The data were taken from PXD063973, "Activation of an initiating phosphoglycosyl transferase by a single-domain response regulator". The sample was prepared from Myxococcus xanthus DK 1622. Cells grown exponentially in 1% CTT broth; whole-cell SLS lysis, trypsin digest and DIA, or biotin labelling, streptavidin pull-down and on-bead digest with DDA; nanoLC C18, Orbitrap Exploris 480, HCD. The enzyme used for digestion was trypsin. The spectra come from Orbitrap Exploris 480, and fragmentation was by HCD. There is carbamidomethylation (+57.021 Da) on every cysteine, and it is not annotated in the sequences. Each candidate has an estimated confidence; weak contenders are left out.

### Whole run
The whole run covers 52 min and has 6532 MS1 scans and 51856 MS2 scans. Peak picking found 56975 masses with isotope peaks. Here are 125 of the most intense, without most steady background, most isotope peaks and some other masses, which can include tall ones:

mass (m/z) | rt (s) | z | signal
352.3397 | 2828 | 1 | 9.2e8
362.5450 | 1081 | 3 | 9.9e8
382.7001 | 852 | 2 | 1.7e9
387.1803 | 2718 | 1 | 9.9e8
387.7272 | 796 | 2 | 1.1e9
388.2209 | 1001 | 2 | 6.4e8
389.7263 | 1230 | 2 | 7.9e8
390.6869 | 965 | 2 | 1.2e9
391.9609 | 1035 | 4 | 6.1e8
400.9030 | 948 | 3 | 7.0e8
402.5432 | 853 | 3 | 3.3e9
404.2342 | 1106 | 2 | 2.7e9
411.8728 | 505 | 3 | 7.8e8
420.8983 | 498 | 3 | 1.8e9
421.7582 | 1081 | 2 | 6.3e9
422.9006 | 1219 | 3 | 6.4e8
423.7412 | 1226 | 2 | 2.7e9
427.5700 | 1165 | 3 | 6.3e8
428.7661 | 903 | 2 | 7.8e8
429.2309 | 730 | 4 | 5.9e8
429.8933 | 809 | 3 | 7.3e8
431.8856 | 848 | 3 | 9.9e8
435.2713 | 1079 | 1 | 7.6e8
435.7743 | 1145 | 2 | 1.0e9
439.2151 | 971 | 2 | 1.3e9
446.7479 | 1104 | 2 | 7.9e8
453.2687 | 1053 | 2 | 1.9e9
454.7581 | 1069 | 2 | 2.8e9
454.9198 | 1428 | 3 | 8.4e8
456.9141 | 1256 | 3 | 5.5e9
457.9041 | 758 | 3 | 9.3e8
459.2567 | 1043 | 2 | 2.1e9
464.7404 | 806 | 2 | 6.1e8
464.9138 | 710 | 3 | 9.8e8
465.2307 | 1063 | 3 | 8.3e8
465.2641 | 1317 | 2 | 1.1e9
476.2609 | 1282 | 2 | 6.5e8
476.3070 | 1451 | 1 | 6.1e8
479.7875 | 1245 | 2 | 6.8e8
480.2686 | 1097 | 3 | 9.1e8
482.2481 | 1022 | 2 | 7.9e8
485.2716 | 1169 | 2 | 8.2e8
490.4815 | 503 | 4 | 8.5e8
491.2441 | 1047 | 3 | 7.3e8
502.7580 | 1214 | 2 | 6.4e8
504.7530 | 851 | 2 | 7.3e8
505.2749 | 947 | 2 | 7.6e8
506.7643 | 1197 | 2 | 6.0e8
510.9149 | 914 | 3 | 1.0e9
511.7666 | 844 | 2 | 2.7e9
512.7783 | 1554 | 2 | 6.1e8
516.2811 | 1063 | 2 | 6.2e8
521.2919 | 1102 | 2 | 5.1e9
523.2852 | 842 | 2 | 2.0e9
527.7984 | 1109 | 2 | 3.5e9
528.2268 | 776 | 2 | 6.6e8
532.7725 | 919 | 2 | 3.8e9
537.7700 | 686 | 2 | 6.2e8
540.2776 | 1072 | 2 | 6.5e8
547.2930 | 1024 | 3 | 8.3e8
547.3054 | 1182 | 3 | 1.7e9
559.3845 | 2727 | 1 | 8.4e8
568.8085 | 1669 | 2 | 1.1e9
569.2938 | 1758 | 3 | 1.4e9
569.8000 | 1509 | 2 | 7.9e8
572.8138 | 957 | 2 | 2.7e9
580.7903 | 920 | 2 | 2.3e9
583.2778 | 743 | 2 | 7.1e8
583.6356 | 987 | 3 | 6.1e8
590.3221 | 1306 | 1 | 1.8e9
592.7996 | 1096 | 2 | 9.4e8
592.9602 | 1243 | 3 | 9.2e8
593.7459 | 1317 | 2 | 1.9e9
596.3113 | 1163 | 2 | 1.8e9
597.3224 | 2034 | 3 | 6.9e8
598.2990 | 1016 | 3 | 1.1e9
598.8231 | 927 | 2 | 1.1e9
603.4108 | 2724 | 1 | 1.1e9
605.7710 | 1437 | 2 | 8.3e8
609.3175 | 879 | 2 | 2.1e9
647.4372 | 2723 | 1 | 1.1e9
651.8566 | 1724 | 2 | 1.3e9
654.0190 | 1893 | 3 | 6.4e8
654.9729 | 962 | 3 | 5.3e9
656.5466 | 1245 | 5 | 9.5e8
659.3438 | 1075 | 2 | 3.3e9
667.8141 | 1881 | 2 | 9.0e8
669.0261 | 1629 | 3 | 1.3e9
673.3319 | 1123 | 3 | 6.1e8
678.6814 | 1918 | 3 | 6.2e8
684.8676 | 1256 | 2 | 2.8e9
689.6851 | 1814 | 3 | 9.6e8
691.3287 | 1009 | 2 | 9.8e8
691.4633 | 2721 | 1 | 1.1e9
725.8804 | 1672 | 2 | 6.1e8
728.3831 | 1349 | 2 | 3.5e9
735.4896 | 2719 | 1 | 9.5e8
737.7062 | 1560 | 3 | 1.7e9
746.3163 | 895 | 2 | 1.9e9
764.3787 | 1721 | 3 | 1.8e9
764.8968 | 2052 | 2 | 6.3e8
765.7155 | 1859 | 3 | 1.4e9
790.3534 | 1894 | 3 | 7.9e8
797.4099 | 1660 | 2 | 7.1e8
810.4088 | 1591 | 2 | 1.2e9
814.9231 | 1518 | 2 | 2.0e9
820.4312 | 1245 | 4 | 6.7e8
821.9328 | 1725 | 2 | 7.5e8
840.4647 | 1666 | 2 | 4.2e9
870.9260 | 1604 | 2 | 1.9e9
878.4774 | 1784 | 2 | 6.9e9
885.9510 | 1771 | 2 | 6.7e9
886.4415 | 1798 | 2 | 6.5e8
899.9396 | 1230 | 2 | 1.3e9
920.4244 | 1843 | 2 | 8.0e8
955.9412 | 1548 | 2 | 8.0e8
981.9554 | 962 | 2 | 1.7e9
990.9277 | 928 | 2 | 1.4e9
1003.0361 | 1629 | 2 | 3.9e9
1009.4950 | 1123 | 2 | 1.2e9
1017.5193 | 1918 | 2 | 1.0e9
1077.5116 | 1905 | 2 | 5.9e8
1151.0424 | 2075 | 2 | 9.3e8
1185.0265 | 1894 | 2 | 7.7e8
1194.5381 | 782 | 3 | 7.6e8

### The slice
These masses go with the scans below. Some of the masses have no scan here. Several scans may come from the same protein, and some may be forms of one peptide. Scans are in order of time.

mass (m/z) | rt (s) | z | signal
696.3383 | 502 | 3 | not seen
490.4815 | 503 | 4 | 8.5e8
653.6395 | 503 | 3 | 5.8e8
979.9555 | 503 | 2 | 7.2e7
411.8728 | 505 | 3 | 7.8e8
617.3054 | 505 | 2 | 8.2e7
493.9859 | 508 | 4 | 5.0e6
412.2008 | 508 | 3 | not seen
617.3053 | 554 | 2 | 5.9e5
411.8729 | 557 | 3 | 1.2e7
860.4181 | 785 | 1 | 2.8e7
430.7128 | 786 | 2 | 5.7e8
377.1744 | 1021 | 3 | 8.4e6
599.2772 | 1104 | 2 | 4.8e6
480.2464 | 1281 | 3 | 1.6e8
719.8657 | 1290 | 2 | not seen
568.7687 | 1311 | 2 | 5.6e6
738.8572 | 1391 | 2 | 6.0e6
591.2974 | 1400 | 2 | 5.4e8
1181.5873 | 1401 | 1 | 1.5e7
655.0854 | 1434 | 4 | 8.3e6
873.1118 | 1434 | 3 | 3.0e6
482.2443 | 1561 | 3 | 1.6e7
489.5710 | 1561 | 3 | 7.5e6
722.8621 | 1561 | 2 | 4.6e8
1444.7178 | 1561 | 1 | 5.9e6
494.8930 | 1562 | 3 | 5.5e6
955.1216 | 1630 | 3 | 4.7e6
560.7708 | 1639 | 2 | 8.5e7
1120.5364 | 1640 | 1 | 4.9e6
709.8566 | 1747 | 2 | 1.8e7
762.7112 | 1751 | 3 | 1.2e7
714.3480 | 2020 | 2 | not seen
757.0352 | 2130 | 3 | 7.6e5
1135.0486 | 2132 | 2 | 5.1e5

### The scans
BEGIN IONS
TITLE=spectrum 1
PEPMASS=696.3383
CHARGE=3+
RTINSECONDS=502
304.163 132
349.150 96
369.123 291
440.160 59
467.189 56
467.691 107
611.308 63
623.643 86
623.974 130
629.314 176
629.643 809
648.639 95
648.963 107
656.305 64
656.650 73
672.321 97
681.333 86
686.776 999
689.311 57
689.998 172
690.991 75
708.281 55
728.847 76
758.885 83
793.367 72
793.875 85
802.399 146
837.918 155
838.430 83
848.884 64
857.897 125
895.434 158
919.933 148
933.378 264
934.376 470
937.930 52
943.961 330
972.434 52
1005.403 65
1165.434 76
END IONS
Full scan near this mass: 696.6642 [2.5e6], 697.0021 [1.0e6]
Proposed sequence: SNPNASADDVKSHAESTTKK (confidence 0.60)
Protein: Uncharacterized protein (MXAN_2455, Q1D9J7), if the peptide is right
Peak identities: 467.189: b5-NH3; 629.314: y18^3; 689.311: b14-NH3^2; 758.885: y14^2; 793.875: y15-NH3^2; 802.399: y15^2; 837.918: y16^2

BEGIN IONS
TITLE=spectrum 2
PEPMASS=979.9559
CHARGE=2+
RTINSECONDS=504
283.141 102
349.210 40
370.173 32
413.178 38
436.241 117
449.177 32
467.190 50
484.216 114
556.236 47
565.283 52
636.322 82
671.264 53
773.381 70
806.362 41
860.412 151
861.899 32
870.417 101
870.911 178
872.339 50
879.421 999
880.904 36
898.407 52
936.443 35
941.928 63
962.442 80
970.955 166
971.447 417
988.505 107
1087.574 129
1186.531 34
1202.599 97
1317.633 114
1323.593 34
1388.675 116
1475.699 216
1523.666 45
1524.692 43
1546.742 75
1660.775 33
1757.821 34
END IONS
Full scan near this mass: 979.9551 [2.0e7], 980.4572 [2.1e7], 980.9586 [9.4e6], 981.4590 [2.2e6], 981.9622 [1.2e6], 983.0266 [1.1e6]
Proposed sequence: SNPNASADDVKSHAESTTK (confidence 0.99)
Protein: Uncharacterized protein (MXAN_2455, Q1D9J7)
Peak identities: 283.141: int PNA; 349.210: y3; 370.173: int PNAS; 413.178: b4; 436.241: y4; 467.190: b5-NH3; 484.216: b5; 556.236: int PNASAD; 565.283: y5; 636.322: y6; 773.381: y7; 860.412: y8; 870.417: y17-H2O^2; 870.911: y17-NH3^2; 872.339: b9; 879.421: y17^2; 936.443: y18^2; 970.955: precursor-H2O^2; 971.447: precursor-NH3^2; 988.505: y9; 1087.574: y10; 1186.531: b12; 1202.599: y11; 1317.633: y12; 1323.593: b13; 1388.675: y13; 1475.699: y14; 1523.666: b15; 1546.742: y15; 1660.775: y16; 1757.821: y17

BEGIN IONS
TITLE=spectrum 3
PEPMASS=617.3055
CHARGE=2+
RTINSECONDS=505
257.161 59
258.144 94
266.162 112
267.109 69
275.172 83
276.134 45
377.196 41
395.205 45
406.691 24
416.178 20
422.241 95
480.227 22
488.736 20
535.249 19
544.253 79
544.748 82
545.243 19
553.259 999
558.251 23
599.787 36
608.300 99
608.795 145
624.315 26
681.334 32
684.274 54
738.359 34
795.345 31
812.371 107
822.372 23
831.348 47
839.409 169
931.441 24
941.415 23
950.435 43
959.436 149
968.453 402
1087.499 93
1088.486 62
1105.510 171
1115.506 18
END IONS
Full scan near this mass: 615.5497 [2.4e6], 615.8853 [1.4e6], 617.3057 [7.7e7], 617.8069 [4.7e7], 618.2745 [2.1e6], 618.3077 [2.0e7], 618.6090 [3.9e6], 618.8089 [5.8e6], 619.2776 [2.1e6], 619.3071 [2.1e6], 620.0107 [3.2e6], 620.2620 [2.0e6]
Proposed sequence: KHETNAMFQK (confidence 0.99)
Protein: Uncharacterized protein (MXAN_2455, Q1D9J7)
Peak identities: 257.161: y2-H2O; 258.144: y2-NH3; 266.162: b2; 267.109: int HE; 275.172: y2; 276.134: int FQ; 377.196: b3-H2O; 395.205: b3; 406.691: b7^2; 416.178: int ETNA; 422.241: y3; 480.227: b8^2; 535.249: b9-H2O^2; 544.253: b9^2; 544.748: y9-NH3^2; 553.259: y9^2; 608.300: precursor-H2O^2; 608.795: precursor-NH3^2; 624.315: y5; 681.334: b6; 738.359: y6; 795.345: b7-NH3; 812.371: b7; 839.409: y7; 931.441: a8; 950.435: y8-H2O; 959.436: b8; 968.453: y8; 1087.499: b9; 1088.486: y9-NH3; 1105.510: y9

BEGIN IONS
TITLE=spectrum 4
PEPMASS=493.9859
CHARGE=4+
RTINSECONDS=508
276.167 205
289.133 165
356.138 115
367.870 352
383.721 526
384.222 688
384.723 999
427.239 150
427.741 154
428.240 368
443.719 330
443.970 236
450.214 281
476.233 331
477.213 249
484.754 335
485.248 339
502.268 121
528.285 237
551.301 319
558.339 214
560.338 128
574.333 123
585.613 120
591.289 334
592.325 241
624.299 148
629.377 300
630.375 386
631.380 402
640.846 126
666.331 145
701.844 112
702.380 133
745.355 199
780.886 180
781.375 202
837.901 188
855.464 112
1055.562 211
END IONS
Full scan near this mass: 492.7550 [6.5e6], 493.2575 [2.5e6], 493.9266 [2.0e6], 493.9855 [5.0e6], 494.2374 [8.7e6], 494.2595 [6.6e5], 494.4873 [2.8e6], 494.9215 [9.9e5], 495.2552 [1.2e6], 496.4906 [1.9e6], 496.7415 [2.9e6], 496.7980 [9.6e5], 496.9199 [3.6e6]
Proposed sequence: SNPNASADDVK[Methyl]SHAESTTK (confidence 0.20); SNPNASADDVKSHAE[Methyl]STTK (confidence 0.05)
Protein: Uncharacterized protein (MXAN_2455, Q1D9J7), if the peptide is right
Peak identities, taking the likeliest candidate: 367.870: y10^3; 443.719: y17^4; 443.970: y17^4+i; 551.301: y10^2; 591.289: y17^3; 666.331: y12^2; 701.844: y13^2; 745.355: y14^2; 780.886: y15^2; 837.901: y16^2

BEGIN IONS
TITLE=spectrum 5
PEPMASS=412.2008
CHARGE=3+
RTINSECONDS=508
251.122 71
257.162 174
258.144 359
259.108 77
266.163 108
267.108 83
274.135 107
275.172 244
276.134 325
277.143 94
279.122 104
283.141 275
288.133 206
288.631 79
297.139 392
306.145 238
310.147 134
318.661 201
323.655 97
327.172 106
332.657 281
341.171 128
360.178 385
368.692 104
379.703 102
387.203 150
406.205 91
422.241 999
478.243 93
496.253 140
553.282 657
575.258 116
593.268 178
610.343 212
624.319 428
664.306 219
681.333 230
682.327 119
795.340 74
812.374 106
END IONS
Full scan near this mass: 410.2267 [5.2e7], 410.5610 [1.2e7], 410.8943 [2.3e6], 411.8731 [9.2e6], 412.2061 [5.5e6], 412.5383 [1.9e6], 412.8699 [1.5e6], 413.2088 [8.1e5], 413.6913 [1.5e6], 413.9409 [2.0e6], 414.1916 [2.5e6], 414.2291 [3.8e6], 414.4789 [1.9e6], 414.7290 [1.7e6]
Compared with scan 3, this peptide measures about 0.98 Da heavier. Shared peaks include that scan's b2, y2, y3 and y5.
Proposed sequence: KHETN[Deamidated]AMFQK (confidence 0.60); KHETNAMFQK picked at isotope +1 (confidence 0.35)
Protein: Uncharacterized protein (MXAN_2455, Q1D9J7)
Peak identities, taking the likeliest candidate: 257.162: y2-H2O; 258.144: y2-NH3; 266.163: b2; 267.108: int HE; 275.172: y2; 276.134: int FQ; 277.143: y4^2; 297.139: b5-H2O^2; 306.145: b5^2; 332.657: b6-H2O^2; 422.241: y3; 478.243: b4-H2O; 496.253: b4; 553.282: y4; 593.268: b5-H2O; 624.319: y5; 664.306: b6-H2O

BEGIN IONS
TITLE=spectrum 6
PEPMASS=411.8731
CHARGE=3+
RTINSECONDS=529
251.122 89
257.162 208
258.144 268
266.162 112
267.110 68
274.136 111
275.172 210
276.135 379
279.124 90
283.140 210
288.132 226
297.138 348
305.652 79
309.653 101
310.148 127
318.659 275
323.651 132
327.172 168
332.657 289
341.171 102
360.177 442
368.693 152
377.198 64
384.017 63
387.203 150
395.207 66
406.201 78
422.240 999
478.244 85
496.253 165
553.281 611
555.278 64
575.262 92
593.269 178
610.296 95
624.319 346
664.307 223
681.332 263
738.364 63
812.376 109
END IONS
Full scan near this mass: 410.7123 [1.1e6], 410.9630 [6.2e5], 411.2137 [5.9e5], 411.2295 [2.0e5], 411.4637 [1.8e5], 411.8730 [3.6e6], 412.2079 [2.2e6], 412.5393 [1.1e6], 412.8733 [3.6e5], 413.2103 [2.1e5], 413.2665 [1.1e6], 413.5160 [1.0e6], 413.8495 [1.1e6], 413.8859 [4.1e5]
The same neutral mass as scan 3, at another charge and at about the same time. The peaks in common include that scan's b2, b3, b6, b7, y2, y3, y5 and y6.
Proposed sequence: KHETNAMFQK (confidence 0.99)
Protein: Uncharacterized protein (MXAN_2455, Q1D9J7)
Peak identities: 257.162: y2-H2O; 258.144: y2-NH3; 266.162: b2; 267.110: int HE; 275.172: y2; 276.135: int FQ; 297.138: b5-NH3^2; 305.652: b5^2; 332.657: b6-NH3^2; 341.171: b6^2; 377.198: b3-H2O; 395.207: b3; 406.201: precursor-NH3^3; 422.240: y3; 478.244: b4-H2O; 496.253: b4; 553.281: y4; 593.269: b5-NH3; 610.296: b5; 624.319: y5; 664.307: b6-NH3; 681.332: b6; 738.364: y6; 812.376: b7

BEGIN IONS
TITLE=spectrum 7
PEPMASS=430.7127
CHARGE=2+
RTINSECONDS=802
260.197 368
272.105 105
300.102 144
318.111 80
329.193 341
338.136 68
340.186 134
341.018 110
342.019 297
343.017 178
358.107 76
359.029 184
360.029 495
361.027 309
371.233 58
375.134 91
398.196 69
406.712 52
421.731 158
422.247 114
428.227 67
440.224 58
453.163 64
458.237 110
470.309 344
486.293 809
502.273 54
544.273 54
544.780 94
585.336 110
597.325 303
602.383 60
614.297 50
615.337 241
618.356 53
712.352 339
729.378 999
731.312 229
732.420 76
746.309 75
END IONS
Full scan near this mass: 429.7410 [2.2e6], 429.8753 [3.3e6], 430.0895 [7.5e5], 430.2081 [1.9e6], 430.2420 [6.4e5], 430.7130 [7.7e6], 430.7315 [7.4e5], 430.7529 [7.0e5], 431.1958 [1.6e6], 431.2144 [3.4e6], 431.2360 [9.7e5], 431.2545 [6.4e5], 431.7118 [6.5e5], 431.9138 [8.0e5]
Proposed sequence: MNEPEIK (confidence 0.98)
Protein: Uncharacterized protein (MXAN_2455, Q1D9J7)
Peak identities: 260.197: y2; 340.186: int PEI; 358.107: b3-NH3; 371.233: y3-H2O; 375.134: b3; 486.293: y4; 597.325: y5-H2O; 615.337: y5; 712.352: y6-NH3; 729.378: y6

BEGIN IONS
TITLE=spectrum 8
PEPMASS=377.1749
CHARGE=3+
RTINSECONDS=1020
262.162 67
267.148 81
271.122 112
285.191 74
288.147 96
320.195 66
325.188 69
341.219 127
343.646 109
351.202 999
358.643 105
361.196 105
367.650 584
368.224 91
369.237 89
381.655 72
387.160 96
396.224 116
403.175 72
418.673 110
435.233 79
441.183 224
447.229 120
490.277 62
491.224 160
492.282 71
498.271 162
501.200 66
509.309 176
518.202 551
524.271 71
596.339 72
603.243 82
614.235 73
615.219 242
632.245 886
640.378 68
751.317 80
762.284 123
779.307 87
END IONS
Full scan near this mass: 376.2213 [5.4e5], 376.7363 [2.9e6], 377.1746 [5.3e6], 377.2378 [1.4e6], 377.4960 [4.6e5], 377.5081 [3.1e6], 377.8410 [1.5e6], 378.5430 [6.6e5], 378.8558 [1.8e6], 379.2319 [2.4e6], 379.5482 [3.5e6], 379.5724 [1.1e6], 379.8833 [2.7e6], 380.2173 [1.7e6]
Proposed sequence: MRDDNFFGK (confidence 0.99)
Protein: Uncharacterized protein (MXAN_2455, Q1D9J7)
Peak identities: 271.122: b2-NH3; 288.147: b2; 351.202: y3; 387.160: int RDD; 403.175: b3; 491.224: y8-NH3^2; 498.271: y4; 518.202: b4; 614.235: b5-H2O; 615.219: b5-NH3; 632.245: b5; 751.317: a6; 762.284: b6-NH3; 779.307: b6

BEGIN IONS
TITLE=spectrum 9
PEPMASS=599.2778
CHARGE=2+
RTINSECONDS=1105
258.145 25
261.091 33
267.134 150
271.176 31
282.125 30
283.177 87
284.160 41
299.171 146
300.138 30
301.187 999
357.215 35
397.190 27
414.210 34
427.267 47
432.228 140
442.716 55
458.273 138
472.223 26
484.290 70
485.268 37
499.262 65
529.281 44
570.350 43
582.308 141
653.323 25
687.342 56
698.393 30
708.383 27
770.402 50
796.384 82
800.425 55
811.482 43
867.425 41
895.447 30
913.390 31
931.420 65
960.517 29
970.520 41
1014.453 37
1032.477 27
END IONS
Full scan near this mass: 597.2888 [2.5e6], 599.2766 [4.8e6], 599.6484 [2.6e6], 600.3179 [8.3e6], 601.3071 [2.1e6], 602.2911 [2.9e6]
Proposed sequence: EKVQGEMETF (confidence 0.80)
Protein: Uncharacterized protein (MXAN_2455, Q1D9J7), if the peptide is right
Peak identities: 258.145: b2; 267.134: y2; 357.215: b3; 485.268: b4; 653.323: b6-H2O; 931.420: b8; 1014.453: b9-H2O; 1032.477: b9

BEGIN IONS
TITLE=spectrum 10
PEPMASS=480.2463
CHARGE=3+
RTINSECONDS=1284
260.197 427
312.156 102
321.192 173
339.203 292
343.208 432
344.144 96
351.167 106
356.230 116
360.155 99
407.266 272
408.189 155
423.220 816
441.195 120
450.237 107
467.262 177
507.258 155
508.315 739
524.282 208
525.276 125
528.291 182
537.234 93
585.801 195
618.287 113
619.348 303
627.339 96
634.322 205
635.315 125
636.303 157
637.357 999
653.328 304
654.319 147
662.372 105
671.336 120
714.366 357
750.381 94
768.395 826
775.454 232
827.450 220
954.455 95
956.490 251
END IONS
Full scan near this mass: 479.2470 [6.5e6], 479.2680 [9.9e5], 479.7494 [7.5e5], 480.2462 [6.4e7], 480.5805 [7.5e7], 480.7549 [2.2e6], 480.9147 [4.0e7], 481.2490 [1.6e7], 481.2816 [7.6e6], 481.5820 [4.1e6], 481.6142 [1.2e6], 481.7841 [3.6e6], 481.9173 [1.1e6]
Proposed sequence: EKVQGEMETFLK (confidence 0.99)
Protein: Uncharacterized protein (MXAN_2455, Q1D9J7)
Peak identities: 260.197: y2; 339.203: b3-H2O; 356.230: int KVQ; 407.266: y3; 467.262: b4-H2O; 508.315: y4; 524.282: b5-H2O; 619.348: y5-H2O; 637.357: y5; 653.328: b6-H2O; 671.336: b6; 750.381: y6-H2O; 768.395: y6; 954.455: y8

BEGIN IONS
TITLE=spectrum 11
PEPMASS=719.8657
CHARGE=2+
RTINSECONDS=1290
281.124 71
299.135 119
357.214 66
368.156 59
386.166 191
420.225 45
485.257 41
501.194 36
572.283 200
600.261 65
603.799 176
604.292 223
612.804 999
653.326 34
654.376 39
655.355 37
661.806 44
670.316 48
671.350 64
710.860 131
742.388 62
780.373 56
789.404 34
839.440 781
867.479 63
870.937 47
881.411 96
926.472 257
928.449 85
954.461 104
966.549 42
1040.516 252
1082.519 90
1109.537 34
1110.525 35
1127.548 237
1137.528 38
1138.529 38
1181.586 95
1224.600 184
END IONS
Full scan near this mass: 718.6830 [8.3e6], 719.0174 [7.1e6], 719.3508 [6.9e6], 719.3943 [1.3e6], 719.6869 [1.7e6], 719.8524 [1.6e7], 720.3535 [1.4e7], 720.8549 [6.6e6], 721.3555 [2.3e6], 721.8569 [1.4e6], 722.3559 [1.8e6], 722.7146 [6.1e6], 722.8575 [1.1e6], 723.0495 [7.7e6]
Proposed sequence: EKVQGEMETFLK (confidence 0.90)
Protein: Uncharacterized protein (MXAN_2455, Q1D9J7)
Peak identities: 357.214: b3; 653.326: b6-H2O; 710.860: precursor-H2O^2; 954.461: y8; 1082.519: y9; 1181.586: y10

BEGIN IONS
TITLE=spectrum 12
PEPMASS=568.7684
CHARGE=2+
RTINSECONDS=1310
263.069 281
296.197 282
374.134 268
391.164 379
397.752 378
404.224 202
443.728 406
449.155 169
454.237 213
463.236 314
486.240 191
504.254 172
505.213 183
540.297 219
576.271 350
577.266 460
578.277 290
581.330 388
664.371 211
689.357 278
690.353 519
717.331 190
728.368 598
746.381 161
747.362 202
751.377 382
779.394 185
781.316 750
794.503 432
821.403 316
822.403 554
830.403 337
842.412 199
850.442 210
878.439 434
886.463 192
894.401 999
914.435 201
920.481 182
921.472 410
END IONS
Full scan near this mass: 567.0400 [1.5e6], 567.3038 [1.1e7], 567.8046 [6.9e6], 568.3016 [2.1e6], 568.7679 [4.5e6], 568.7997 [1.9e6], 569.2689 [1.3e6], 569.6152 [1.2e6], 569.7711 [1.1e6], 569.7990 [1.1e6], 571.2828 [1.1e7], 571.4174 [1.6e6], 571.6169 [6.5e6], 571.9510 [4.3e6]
Proposed sequence: ELLKDM[Oxidation]WGE (confidence 0.99)
Protein: Uncharacterized protein (MXAN_2455, Q1D9J7)
Peak identities: 391.164: y3; 449.155: int DM[Oxidation]W; 486.240: b8-H2O^2; 504.254: y8^2; 581.330: b5-H2O; 728.368: b6-H2O; 746.381: b6; 781.316: y6; 894.401: y7; 914.435: b7-H2O

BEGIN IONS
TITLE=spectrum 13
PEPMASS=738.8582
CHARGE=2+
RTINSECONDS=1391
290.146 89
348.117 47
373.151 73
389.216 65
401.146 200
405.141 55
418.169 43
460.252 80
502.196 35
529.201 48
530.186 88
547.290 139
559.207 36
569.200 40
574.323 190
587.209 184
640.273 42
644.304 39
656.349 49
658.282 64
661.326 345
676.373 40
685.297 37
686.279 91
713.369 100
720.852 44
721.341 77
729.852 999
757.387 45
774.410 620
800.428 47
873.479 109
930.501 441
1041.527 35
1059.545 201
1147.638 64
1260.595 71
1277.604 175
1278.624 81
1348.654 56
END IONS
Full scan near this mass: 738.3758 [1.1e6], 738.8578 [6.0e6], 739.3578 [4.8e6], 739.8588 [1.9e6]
Proposed sequence: QAW[Dioxidation]EGVLNSAVDR (confidence 0.90)
Protein: Uncharacterized protein (MXAN_2455, Q1D9J7)
Peak identities: 290.146: y2; 348.117: int W[Dioxidation]E; 389.216: y3; 401.146: b3-NH3; 405.141: int W[Dioxidation]EG; 418.169: b3; 460.252: y4; 529.201: b4-H2O; 530.186: b4-NH3; 587.209: b5-NH3; 644.304: y6-NH3; 661.326: y6; 685.297: b6-H2O; 686.279: b6-NH3; 729.852: precursor-H2O^2; 757.387: y7-NH3; 774.410: y7; 873.479: y8; 930.501: y9; 1041.527: y10-H2O; 1059.545: y10; 1260.595: y11-NH3; 1277.604: y11; 1348.654: y12

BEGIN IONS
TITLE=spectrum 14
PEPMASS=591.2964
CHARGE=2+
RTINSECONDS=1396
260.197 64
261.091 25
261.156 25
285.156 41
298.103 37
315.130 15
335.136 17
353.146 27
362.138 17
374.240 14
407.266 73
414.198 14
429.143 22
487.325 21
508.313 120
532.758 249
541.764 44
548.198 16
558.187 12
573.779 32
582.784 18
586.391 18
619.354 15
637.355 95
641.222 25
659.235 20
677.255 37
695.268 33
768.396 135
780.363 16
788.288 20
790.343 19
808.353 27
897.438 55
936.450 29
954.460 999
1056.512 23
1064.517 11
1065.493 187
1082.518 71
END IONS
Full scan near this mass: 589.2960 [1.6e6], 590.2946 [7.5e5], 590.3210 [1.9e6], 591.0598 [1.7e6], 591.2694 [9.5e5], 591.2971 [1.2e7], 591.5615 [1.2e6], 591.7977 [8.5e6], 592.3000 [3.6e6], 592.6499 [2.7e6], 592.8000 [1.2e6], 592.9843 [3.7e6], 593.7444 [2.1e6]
Against scan 10, the neutral mass is about 257.14 Da lighter. The peaks in common include that scan's y2, y3, y4, y5, y6 and y8. Moved by the same mass: scan 10's b6 to 414.198 (b4 here).
Proposed sequence: VQGEMETFLK (confidence 0.99)
Protein: Uncharacterized protein (MXAN_2455, Q1D9J7)
Peak identities: 260.197: y2; 261.091: int EM; 285.156: b3; 315.130: int QGE; 362.138: int MET; 407.266: y3; 414.198: b4; 508.313: y4; 532.758: y9-H2O^2; 541.764: y9^2; 582.784: precursor-NH3^2; 637.355: y5; 768.396: y6; 897.438: y7; 936.450: y8-H2O; 954.460: y8; 1064.517: y9-H2O; 1065.493: y9-NH3; 1082.518: y9

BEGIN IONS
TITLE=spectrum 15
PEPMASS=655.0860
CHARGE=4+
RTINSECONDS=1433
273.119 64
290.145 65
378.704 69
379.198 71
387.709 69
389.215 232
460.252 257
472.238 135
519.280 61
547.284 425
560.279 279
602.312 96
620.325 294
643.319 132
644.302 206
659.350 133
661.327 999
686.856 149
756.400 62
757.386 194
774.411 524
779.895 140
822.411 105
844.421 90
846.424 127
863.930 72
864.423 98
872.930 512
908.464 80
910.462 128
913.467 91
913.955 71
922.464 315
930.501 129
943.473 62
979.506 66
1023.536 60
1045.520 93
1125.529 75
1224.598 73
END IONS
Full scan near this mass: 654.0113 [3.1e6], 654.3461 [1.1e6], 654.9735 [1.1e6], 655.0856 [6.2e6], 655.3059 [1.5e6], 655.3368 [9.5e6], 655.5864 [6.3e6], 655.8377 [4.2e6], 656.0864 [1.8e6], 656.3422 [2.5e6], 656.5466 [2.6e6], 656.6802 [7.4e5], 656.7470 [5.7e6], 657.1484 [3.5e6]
Relative to scan 13, the neutral mass is about 1140.61 Da heavier. Shared peaks include that scan's y2, y3, y4, y6, y7 and y9.
Proposed sequence: KSTTTTPEAQKQAWEGVLNSAVDR (confidence 0.99)
Protein: Uncharacterized protein (MXAN_2455, Q1D9J7)
Peak identities: 273.119: y2-NH3; 290.145: y2; 378.704: y7-H2O^2; 379.198: y7-NH3^2; 387.709: y7^2; 389.215: y3; 460.252: y4; 519.280: b5; 547.284: y5; 602.312: b6-H2O; 620.325: b6; 643.319: y6-H2O; 644.302: y6-NH3; 661.327: y6; 686.856: b13^2; 756.400: y7-H2O; 757.386: y7-NH3; 774.411: y7; 779.895: b14^2; 844.421: b15^2; 846.424: b8; 863.930: b16-H2O^2; 864.423: b16-NH3^2; 872.930: b16^2; 913.467: y9-NH3; 913.955: b17-NH3^2; 922.464: b17^2; 930.501: y9; 1045.520: b10

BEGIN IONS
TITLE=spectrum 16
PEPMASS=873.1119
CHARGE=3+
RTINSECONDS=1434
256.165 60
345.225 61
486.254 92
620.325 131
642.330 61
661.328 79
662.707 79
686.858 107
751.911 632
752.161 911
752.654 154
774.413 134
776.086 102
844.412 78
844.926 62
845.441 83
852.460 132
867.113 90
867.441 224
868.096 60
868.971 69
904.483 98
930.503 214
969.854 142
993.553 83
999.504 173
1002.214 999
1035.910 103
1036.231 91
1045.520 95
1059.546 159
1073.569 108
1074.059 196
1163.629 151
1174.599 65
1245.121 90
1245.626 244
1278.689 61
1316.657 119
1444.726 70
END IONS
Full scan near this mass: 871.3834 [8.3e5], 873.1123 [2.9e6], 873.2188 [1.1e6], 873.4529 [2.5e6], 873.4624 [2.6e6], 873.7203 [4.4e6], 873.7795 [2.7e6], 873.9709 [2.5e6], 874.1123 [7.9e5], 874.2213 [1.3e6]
The same neutral mass as scan 15, at another charge and at about the same time. The peaks in common include that scan's b6, b10, b13^2, b15^2, y6, y7 and y9.
Proposed sequence: KSTTTTPEAQKQAWEGVLNSAVDR (confidence 0.90)
Protein: Uncharacterized protein (MXAN_2455, Q1D9J7)
Peak identities: 620.325: b6; 642.330: b12-H2O^2; 661.328: y6; 686.858: b13^2; 774.413: y7; 844.412: b15^2; 867.113: precursor-H2O^3; 867.441: precursor-NH3^3; 930.503: y9; 999.504: y18^2; 1045.520: b10; 1059.546: y10; 1245.121: y23^2; 1245.626: y11; 1316.657: y12; 1444.726: y13

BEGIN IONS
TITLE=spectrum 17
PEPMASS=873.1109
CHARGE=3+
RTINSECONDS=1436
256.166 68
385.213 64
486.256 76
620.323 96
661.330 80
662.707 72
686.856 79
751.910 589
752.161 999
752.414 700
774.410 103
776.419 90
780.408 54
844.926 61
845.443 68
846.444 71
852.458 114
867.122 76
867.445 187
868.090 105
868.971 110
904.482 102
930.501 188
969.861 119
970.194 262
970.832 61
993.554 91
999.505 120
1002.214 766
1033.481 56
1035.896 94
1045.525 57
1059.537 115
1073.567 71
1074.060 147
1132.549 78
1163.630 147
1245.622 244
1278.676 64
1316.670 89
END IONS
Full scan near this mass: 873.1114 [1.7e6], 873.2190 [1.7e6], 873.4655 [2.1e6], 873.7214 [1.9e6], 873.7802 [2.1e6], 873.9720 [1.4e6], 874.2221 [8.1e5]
The same precursor as scan 16 and at about the same time. Shared peaks include that scan's b13^2, y6, y7, y9, y10, y11, y12 and y18^2.
Proposed sequence: KSTTTTPEAQKQAWEGVLNSAVDR (confidence 0.90)
Protein: Uncharacterized protein (MXAN_2455, Q1D9J7)
Peak identities: 620.323: b6; 661.330: y6; 686.856: b13^2; 774.410: y7; 867.445: precursor-NH3^3; 930.501: y9; 999.505: y18^2; 1045.525: b10; 1059.537: y10; 1245.622: y11; 1316.670: y12

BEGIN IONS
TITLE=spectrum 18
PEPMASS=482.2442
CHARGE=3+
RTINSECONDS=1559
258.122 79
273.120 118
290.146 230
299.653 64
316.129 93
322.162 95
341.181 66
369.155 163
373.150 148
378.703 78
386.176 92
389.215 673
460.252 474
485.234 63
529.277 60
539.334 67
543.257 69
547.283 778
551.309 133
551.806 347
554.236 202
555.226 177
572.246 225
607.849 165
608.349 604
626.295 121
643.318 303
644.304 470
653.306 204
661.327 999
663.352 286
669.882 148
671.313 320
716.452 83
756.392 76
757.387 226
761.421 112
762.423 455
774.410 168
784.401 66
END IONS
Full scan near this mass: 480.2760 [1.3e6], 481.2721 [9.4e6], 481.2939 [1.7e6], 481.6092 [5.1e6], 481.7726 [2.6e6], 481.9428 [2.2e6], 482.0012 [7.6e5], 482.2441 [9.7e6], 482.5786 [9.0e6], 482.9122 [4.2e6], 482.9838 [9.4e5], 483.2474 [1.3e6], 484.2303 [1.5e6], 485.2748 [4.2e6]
Relative to scan 13, this peptide measures about 31.99 Da lighter. Shared peaks include that scan's y2, y3, y4, y6 and y7.
Proposed sequence: QAWEGVLNSAVDR (confidence 0.99)
Protein: Uncharacterized protein (MXAN_2455, Q1D9J7)
Peak identities: 258.122: int AW; 273.120: y2-NH3; 290.146: y2; 316.129: int WE; 322.162: y6-H2O^2; 369.155: b3-NH3; 373.150: int WEG; 378.703: y7-H2O^2; 389.215: y3; 460.252: y4; 529.277: y5-H2O; 547.283: y5; 554.236: b5-H2O; 572.246: b5; 643.318: y6-H2O; 644.304: y6-NH3; 653.306: b6-H2O; 661.327: y6; 671.313: b6; 756.392: y7-H2O; 757.387: y7-NH3; 774.410: y7; 784.401: b7

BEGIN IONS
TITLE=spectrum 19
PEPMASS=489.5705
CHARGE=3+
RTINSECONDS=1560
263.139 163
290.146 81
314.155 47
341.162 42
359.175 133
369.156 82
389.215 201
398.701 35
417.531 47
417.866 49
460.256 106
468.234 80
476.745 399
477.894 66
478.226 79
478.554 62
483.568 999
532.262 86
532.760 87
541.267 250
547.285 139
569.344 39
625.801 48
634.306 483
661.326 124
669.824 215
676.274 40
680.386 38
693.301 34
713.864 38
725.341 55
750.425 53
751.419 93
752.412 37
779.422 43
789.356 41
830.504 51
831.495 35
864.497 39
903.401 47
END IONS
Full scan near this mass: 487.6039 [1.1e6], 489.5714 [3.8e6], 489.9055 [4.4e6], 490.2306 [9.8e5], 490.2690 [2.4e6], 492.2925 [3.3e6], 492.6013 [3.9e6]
Compared with scan 18, this peptide measures about 21.98 Da heavier. Recurring here: scan 18's y2, y3, y4, y5 and y6. Moved by the same mass: that scan's b6 to 693.301.
Proposed sequence: QAWEGVLNSAVDR with a sodium ion in place of a proton (+21.982 Da); the site is not settled (confidence 0.90)
Protein: Uncharacterized protein (MXAN_2455, Q1D9J7)
Peak identities: 290.146: y2; 369.156: b3-NH3; 389.215: y3; 460.256: y4; 483.568: precursor-H2O^3; 532.262: y10-H2O^2; 532.760: y10-H2O^2+i; 541.267: y10^2; 547.285: y5; 634.306: y11^2; 661.326: y6; 669.824: y12^2; 676.274: b6-NH3; 693.301: b6; 789.356: b7-NH3; 903.401: b8-NH3

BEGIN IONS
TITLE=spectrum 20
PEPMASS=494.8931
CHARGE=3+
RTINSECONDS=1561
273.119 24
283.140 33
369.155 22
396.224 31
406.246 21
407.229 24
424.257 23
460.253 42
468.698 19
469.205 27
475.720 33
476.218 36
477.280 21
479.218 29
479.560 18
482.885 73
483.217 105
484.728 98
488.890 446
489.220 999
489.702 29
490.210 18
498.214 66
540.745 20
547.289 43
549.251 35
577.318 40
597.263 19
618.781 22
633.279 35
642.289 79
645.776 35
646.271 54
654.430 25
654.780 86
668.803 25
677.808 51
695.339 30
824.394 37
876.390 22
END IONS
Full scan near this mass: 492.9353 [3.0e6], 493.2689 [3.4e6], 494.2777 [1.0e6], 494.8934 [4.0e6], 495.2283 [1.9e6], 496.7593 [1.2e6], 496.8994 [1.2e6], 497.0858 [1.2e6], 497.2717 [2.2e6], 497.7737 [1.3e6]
Proposed sequence: QAWEGVLNSAVDR and a calcium ion in place of two protons (+37.947 Da), position not fixed by the fragments (confidence 0.40)
Protein: Uncharacterized protein (MXAN_2455, Q1D9J7), if the peptide is right
Peak identities: 273.119: y2-NH3; 369.155: b3-NH3; 460.253: y4; 488.890: precursor-H2O^3; 489.220: precursor-NH3^3; 547.289: y5; 549.251: y10^2; 633.279: y11-H2O^2; 642.289: y11^2; 668.803: y12-H2O^2; 677.808: y12^2

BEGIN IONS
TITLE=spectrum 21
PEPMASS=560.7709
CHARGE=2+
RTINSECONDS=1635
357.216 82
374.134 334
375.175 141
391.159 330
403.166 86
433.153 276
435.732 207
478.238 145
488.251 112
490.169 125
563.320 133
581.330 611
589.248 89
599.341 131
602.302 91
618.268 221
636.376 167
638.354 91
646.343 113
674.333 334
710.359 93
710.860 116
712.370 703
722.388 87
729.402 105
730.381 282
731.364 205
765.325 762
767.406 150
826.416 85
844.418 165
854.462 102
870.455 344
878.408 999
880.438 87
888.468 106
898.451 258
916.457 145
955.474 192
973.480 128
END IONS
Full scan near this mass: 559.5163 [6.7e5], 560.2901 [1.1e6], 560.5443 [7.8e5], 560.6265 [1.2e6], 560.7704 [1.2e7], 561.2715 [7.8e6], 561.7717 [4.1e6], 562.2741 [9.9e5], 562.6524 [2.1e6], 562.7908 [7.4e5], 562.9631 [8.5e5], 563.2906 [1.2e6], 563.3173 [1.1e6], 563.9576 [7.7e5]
Against scan 12, this peptide measures about 16.00 Da lighter. Shared peaks include scan 12's y3. Shifted by that mass: scan 12's b6 to 730.381, y6 to 765.325, y7 to 878.408.
Proposed sequence: ELLKDMWGE (confidence 0.99)
Protein: Uncharacterized protein (MXAN_2455, Q1D9J7)
Peak identities: 357.216: int LKD; 391.159: y3; 433.153: int DMW; 478.238: b8-H2O^2; 488.251: int LKDM; 581.330: b5-H2O; 599.341: b5; 712.370: b6-H2O; 730.381: b6; 765.325: y6; 878.408: y7; 888.468: a7; 898.451: b7-H2O; 916.457: b7; 955.474: b8-H2O; 973.480: b8

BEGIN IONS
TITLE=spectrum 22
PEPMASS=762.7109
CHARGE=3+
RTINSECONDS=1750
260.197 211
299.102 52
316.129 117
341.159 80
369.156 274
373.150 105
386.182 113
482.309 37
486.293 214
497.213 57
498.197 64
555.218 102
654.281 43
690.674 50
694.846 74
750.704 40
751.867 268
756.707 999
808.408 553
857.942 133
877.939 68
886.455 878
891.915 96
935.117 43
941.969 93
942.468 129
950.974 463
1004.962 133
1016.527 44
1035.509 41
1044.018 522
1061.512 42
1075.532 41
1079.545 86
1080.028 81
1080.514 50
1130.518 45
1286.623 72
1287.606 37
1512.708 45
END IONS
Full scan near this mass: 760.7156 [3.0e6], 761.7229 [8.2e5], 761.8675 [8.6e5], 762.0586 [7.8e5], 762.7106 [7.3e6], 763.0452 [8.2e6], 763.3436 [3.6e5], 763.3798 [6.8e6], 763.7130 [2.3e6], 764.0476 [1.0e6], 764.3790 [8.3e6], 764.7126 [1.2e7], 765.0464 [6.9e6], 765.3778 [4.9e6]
Proposed sequence: QAWEGVLNSAVDRMNEPEIK (confidence 0.99)
Protein: Uncharacterized protein (MXAN_2455, Q1D9J7)
Peak identities: 260.197: y2; 316.129: int WE; 369.156: b3-NH3; 373.150: int WEG; 386.182: b3; 486.293: y4; 497.213: b4-H2O; 498.197: b4-NH3; 555.218: b5-NH3; 694.846: y12^2; 751.867: y13^2; 756.707: precursor-H2O^3; 808.408: y14^2; 857.942: y15^2; 877.939: y16-NH3^2; 886.455: y16^2; 891.915: b16-H2O^2; 941.969: y17-H2O^2; 942.468: y17-NH3^2; 950.974: y17^2; 1004.962: b18-H2O^2; 1016.527: y8; 1035.509: y18-NH3^2; 1044.018: y18^2; 1061.512: b19-H2O^2

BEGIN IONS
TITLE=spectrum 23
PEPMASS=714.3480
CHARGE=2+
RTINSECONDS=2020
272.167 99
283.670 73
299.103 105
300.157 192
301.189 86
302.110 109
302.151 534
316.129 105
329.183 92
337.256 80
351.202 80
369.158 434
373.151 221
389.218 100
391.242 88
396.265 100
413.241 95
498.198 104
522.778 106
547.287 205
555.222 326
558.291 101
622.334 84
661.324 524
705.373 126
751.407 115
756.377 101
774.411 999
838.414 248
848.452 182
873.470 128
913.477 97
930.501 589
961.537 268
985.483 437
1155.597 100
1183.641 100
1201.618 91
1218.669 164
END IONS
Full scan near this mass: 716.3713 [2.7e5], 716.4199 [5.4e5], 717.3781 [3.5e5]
Against scan 18, this peptide measures about 17.03 Da lighter. Recurring here: that scan's y3, y5, y6 and y7. Shifted by that mass: scan 18's b5 to 555.222.
Proposed sequence: [Gln->pyro-Glu]-QAWEGVLNSAVDR (confidence 0.99)
Protein: Uncharacterized protein (MXAN_2455, Q1D9J7)
Peak identities: 316.129: int WE; 369.158: b3; 373.151: int WEG; 389.218: y3; 498.198: b4; 547.287: y5; 555.222: b5; 661.324: y6; 774.411: y7; 873.470: y8; 913.477: y9-NH3; 930.501: y9

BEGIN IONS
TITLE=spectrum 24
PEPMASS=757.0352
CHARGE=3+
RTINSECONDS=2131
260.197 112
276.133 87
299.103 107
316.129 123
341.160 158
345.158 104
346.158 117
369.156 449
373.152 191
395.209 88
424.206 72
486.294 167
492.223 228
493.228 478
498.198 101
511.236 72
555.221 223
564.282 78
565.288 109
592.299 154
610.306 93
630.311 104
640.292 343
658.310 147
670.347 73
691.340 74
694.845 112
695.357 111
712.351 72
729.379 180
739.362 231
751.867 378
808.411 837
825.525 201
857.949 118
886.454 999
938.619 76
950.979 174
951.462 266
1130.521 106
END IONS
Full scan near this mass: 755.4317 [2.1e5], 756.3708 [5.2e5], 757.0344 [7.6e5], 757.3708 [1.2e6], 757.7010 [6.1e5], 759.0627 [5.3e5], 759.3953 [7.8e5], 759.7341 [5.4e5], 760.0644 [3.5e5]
Relative to scan 22, the neutral mass is about 17.03 Da lighter. Shared peaks include scan 22's y2, y4, y12^2, y13^2, y14^2, y15^2, y16^2 and y17^2. Moved by the same mass: scan 22's b3 to 369.156.
Proposed sequence: [Gln->pyro-Glu]-QAWEGVLNSAVDRMNEPEIK (confidence 0.90)
Protein: Uncharacterized protein (MXAN_2455, Q1D9J7)
Peak identities: 260.197: y2; 316.129: int WE; 341.160: a3; 369.156: b3; 373.152: int WEG; 486.294: y4; 498.198: b4; 555.221: b5; 694.845: y12^2; 712.351: y6-NH3; 729.379: y6; 751.867: y13^2; 808.411: y14^2; 857.949: y15^2; 886.454: y16^2; 950.979: y17^2

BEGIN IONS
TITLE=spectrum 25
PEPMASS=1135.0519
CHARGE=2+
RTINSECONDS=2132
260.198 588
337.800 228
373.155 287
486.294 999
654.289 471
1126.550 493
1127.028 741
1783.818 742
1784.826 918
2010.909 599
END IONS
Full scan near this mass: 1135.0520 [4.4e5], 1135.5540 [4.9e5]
Against scan 7, this peptide measures about 1408.68 Da heavier. The peaks in common include scan 7's y2 and y4. Shifted by that mass: that scan's b3 to 1783.818 (b16 here).
Proposed sequence: [Gln->pyro-Glu]-QAWEGVLNSAVDRMNEPEIK (confidence 0.60)
Protein: Uncharacterized protein (MXAN_2455, Q1D9J7), if the peptide is right
Peak identities: 260.198: y2; 486.294: y4; 654.289: b6; 1126.550: precursor-NH3^2; 1783.818: b16; 1784.826: b16+i

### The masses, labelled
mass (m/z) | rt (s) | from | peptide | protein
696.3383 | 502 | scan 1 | SNPNASADDVKSHAESTTKK (uncertain) | Uncharacterized protein (Q1D9J7), if the peptide is right
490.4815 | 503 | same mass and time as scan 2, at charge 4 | SNPNASADDVKSHAESTTK | Uncharacterized protein (Q1D9J7)
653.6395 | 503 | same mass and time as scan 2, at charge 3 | SNPNASADDVKSHAESTTK | Uncharacterized protein (Q1D9J7)
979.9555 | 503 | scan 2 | SNPNASADDVKSHAESTTK | Uncharacterized protein (Q1D9J7)
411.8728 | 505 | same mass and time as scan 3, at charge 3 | KHETNAMFQK | Uncharacterized protein (Q1D9J7)
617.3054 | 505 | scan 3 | KHETNAMFQK | Uncharacterized protein (Q1D9J7)
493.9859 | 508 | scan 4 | SNPNASADDVK[Methyl]SHAESTTK (only a guess) | Uncharacterized protein (Q1D9J7), if the peptide is right
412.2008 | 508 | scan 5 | KHETN[Deamidated]AMFQK (uncertain) | Uncharacterized protein (Q1D9J7)
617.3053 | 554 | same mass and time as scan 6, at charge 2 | KHETNAMFQK | Uncharacterized protein (Q1D9J7)
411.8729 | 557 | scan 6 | KHETNAMFQK | Uncharacterized protein (Q1D9J7)
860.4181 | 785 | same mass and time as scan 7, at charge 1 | MNEPEIK | Uncharacterized protein (Q1D9J7)
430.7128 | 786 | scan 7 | MNEPEIK | Uncharacterized protein (Q1D9J7)
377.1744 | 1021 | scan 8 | MRDDNFFGK | Uncharacterized protein (Q1D9J7)
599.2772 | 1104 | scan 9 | EKVQGEMETF (uncertain) | Uncharacterized protein (Q1D9J7), if the peptide is right
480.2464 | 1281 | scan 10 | EKVQGEMETFLK | Uncharacterized protein (Q1D9J7)
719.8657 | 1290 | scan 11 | EKVQGEMETFLK | Uncharacterized protein (Q1D9J7)
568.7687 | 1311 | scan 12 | ELLKDM[Oxidation]WGE | Uncharacterized protein (Q1D9J7)
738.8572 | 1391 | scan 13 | QAW[Dioxidation]EGVLNSAVDR | Uncharacterized protein (Q1D9J7)
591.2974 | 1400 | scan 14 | VQGEMETFLK | Uncharacterized protein (Q1D9J7)
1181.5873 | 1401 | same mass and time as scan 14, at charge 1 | VQGEMETFLK | Uncharacterized protein (Q1D9J7)
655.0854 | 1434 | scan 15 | KSTTTTPEAQKQAWEGVLNSAVDR | Uncharacterized protein (Q1D9J7)
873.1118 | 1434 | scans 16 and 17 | KSTTTTPEAQKQAWEGVLNSAVDR | Uncharacterized protein (Q1D9J7)
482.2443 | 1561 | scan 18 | QAWEGVLNSAVDR | Uncharacterized protein (Q1D9J7)
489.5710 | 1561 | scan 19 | QAWEGVLNSAVDR plus a sodium ion in place of a proton (+21.982 Da), site not determined | Uncharacterized protein (Q1D9J7)
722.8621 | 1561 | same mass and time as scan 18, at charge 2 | QAWEGVLNSAVDR | Uncharacterized protein (Q1D9J7)
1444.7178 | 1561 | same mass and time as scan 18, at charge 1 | QAWEGVLNSAVDR | Uncharacterized protein (Q1D9J7)
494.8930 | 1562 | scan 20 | QAWEGVLNSAVDR, carrying a calcium ion in place of two protons (+37.947 Da) at an undetermined site (only a guess) | Uncharacterized protein (Q1D9J7), if the peptide is right
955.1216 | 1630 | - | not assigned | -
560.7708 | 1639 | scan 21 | ELLKDMWGE | Uncharacterized protein (Q1D9J7)
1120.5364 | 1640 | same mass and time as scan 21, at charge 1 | ELLKDMWGE | Uncharacterized protein (Q1D9J7)
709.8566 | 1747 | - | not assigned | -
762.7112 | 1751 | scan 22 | QAWEGVLNSAVDRMNEPEIK | Uncharacterized protein (Q1D9J7)
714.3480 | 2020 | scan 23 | [Gln->pyro-Glu]-QAWEGVLNSAVDR | Uncharacterized protein (Q1D9J7)
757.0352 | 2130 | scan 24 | [Gln->pyro-Glu]-QAWEGVLNSAVDRMNEPEIK | Uncharacterized protein (Q1D9J7)
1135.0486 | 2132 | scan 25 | [Gln->pyro-Glu]-QAWEGVLNSAVDRMNEPEIK (uncertain) | Uncharacterized protein (Q1D9J7), if the peptide is right

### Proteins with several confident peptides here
- Scans 2, 3, 5, 6, 7, 8, 10, 11, 12, 13, 14, 15, 16, 17, 18, 19, 21, 22, 23 and 24: 10 peptides of Uncharacterized protein (MXAN_2455, Q1D9J7). These scans cover residues 15-45, 61-110 and 117-125 of its 125 residues. Scans 1, 4, 9, 20 and 25 may belong here too.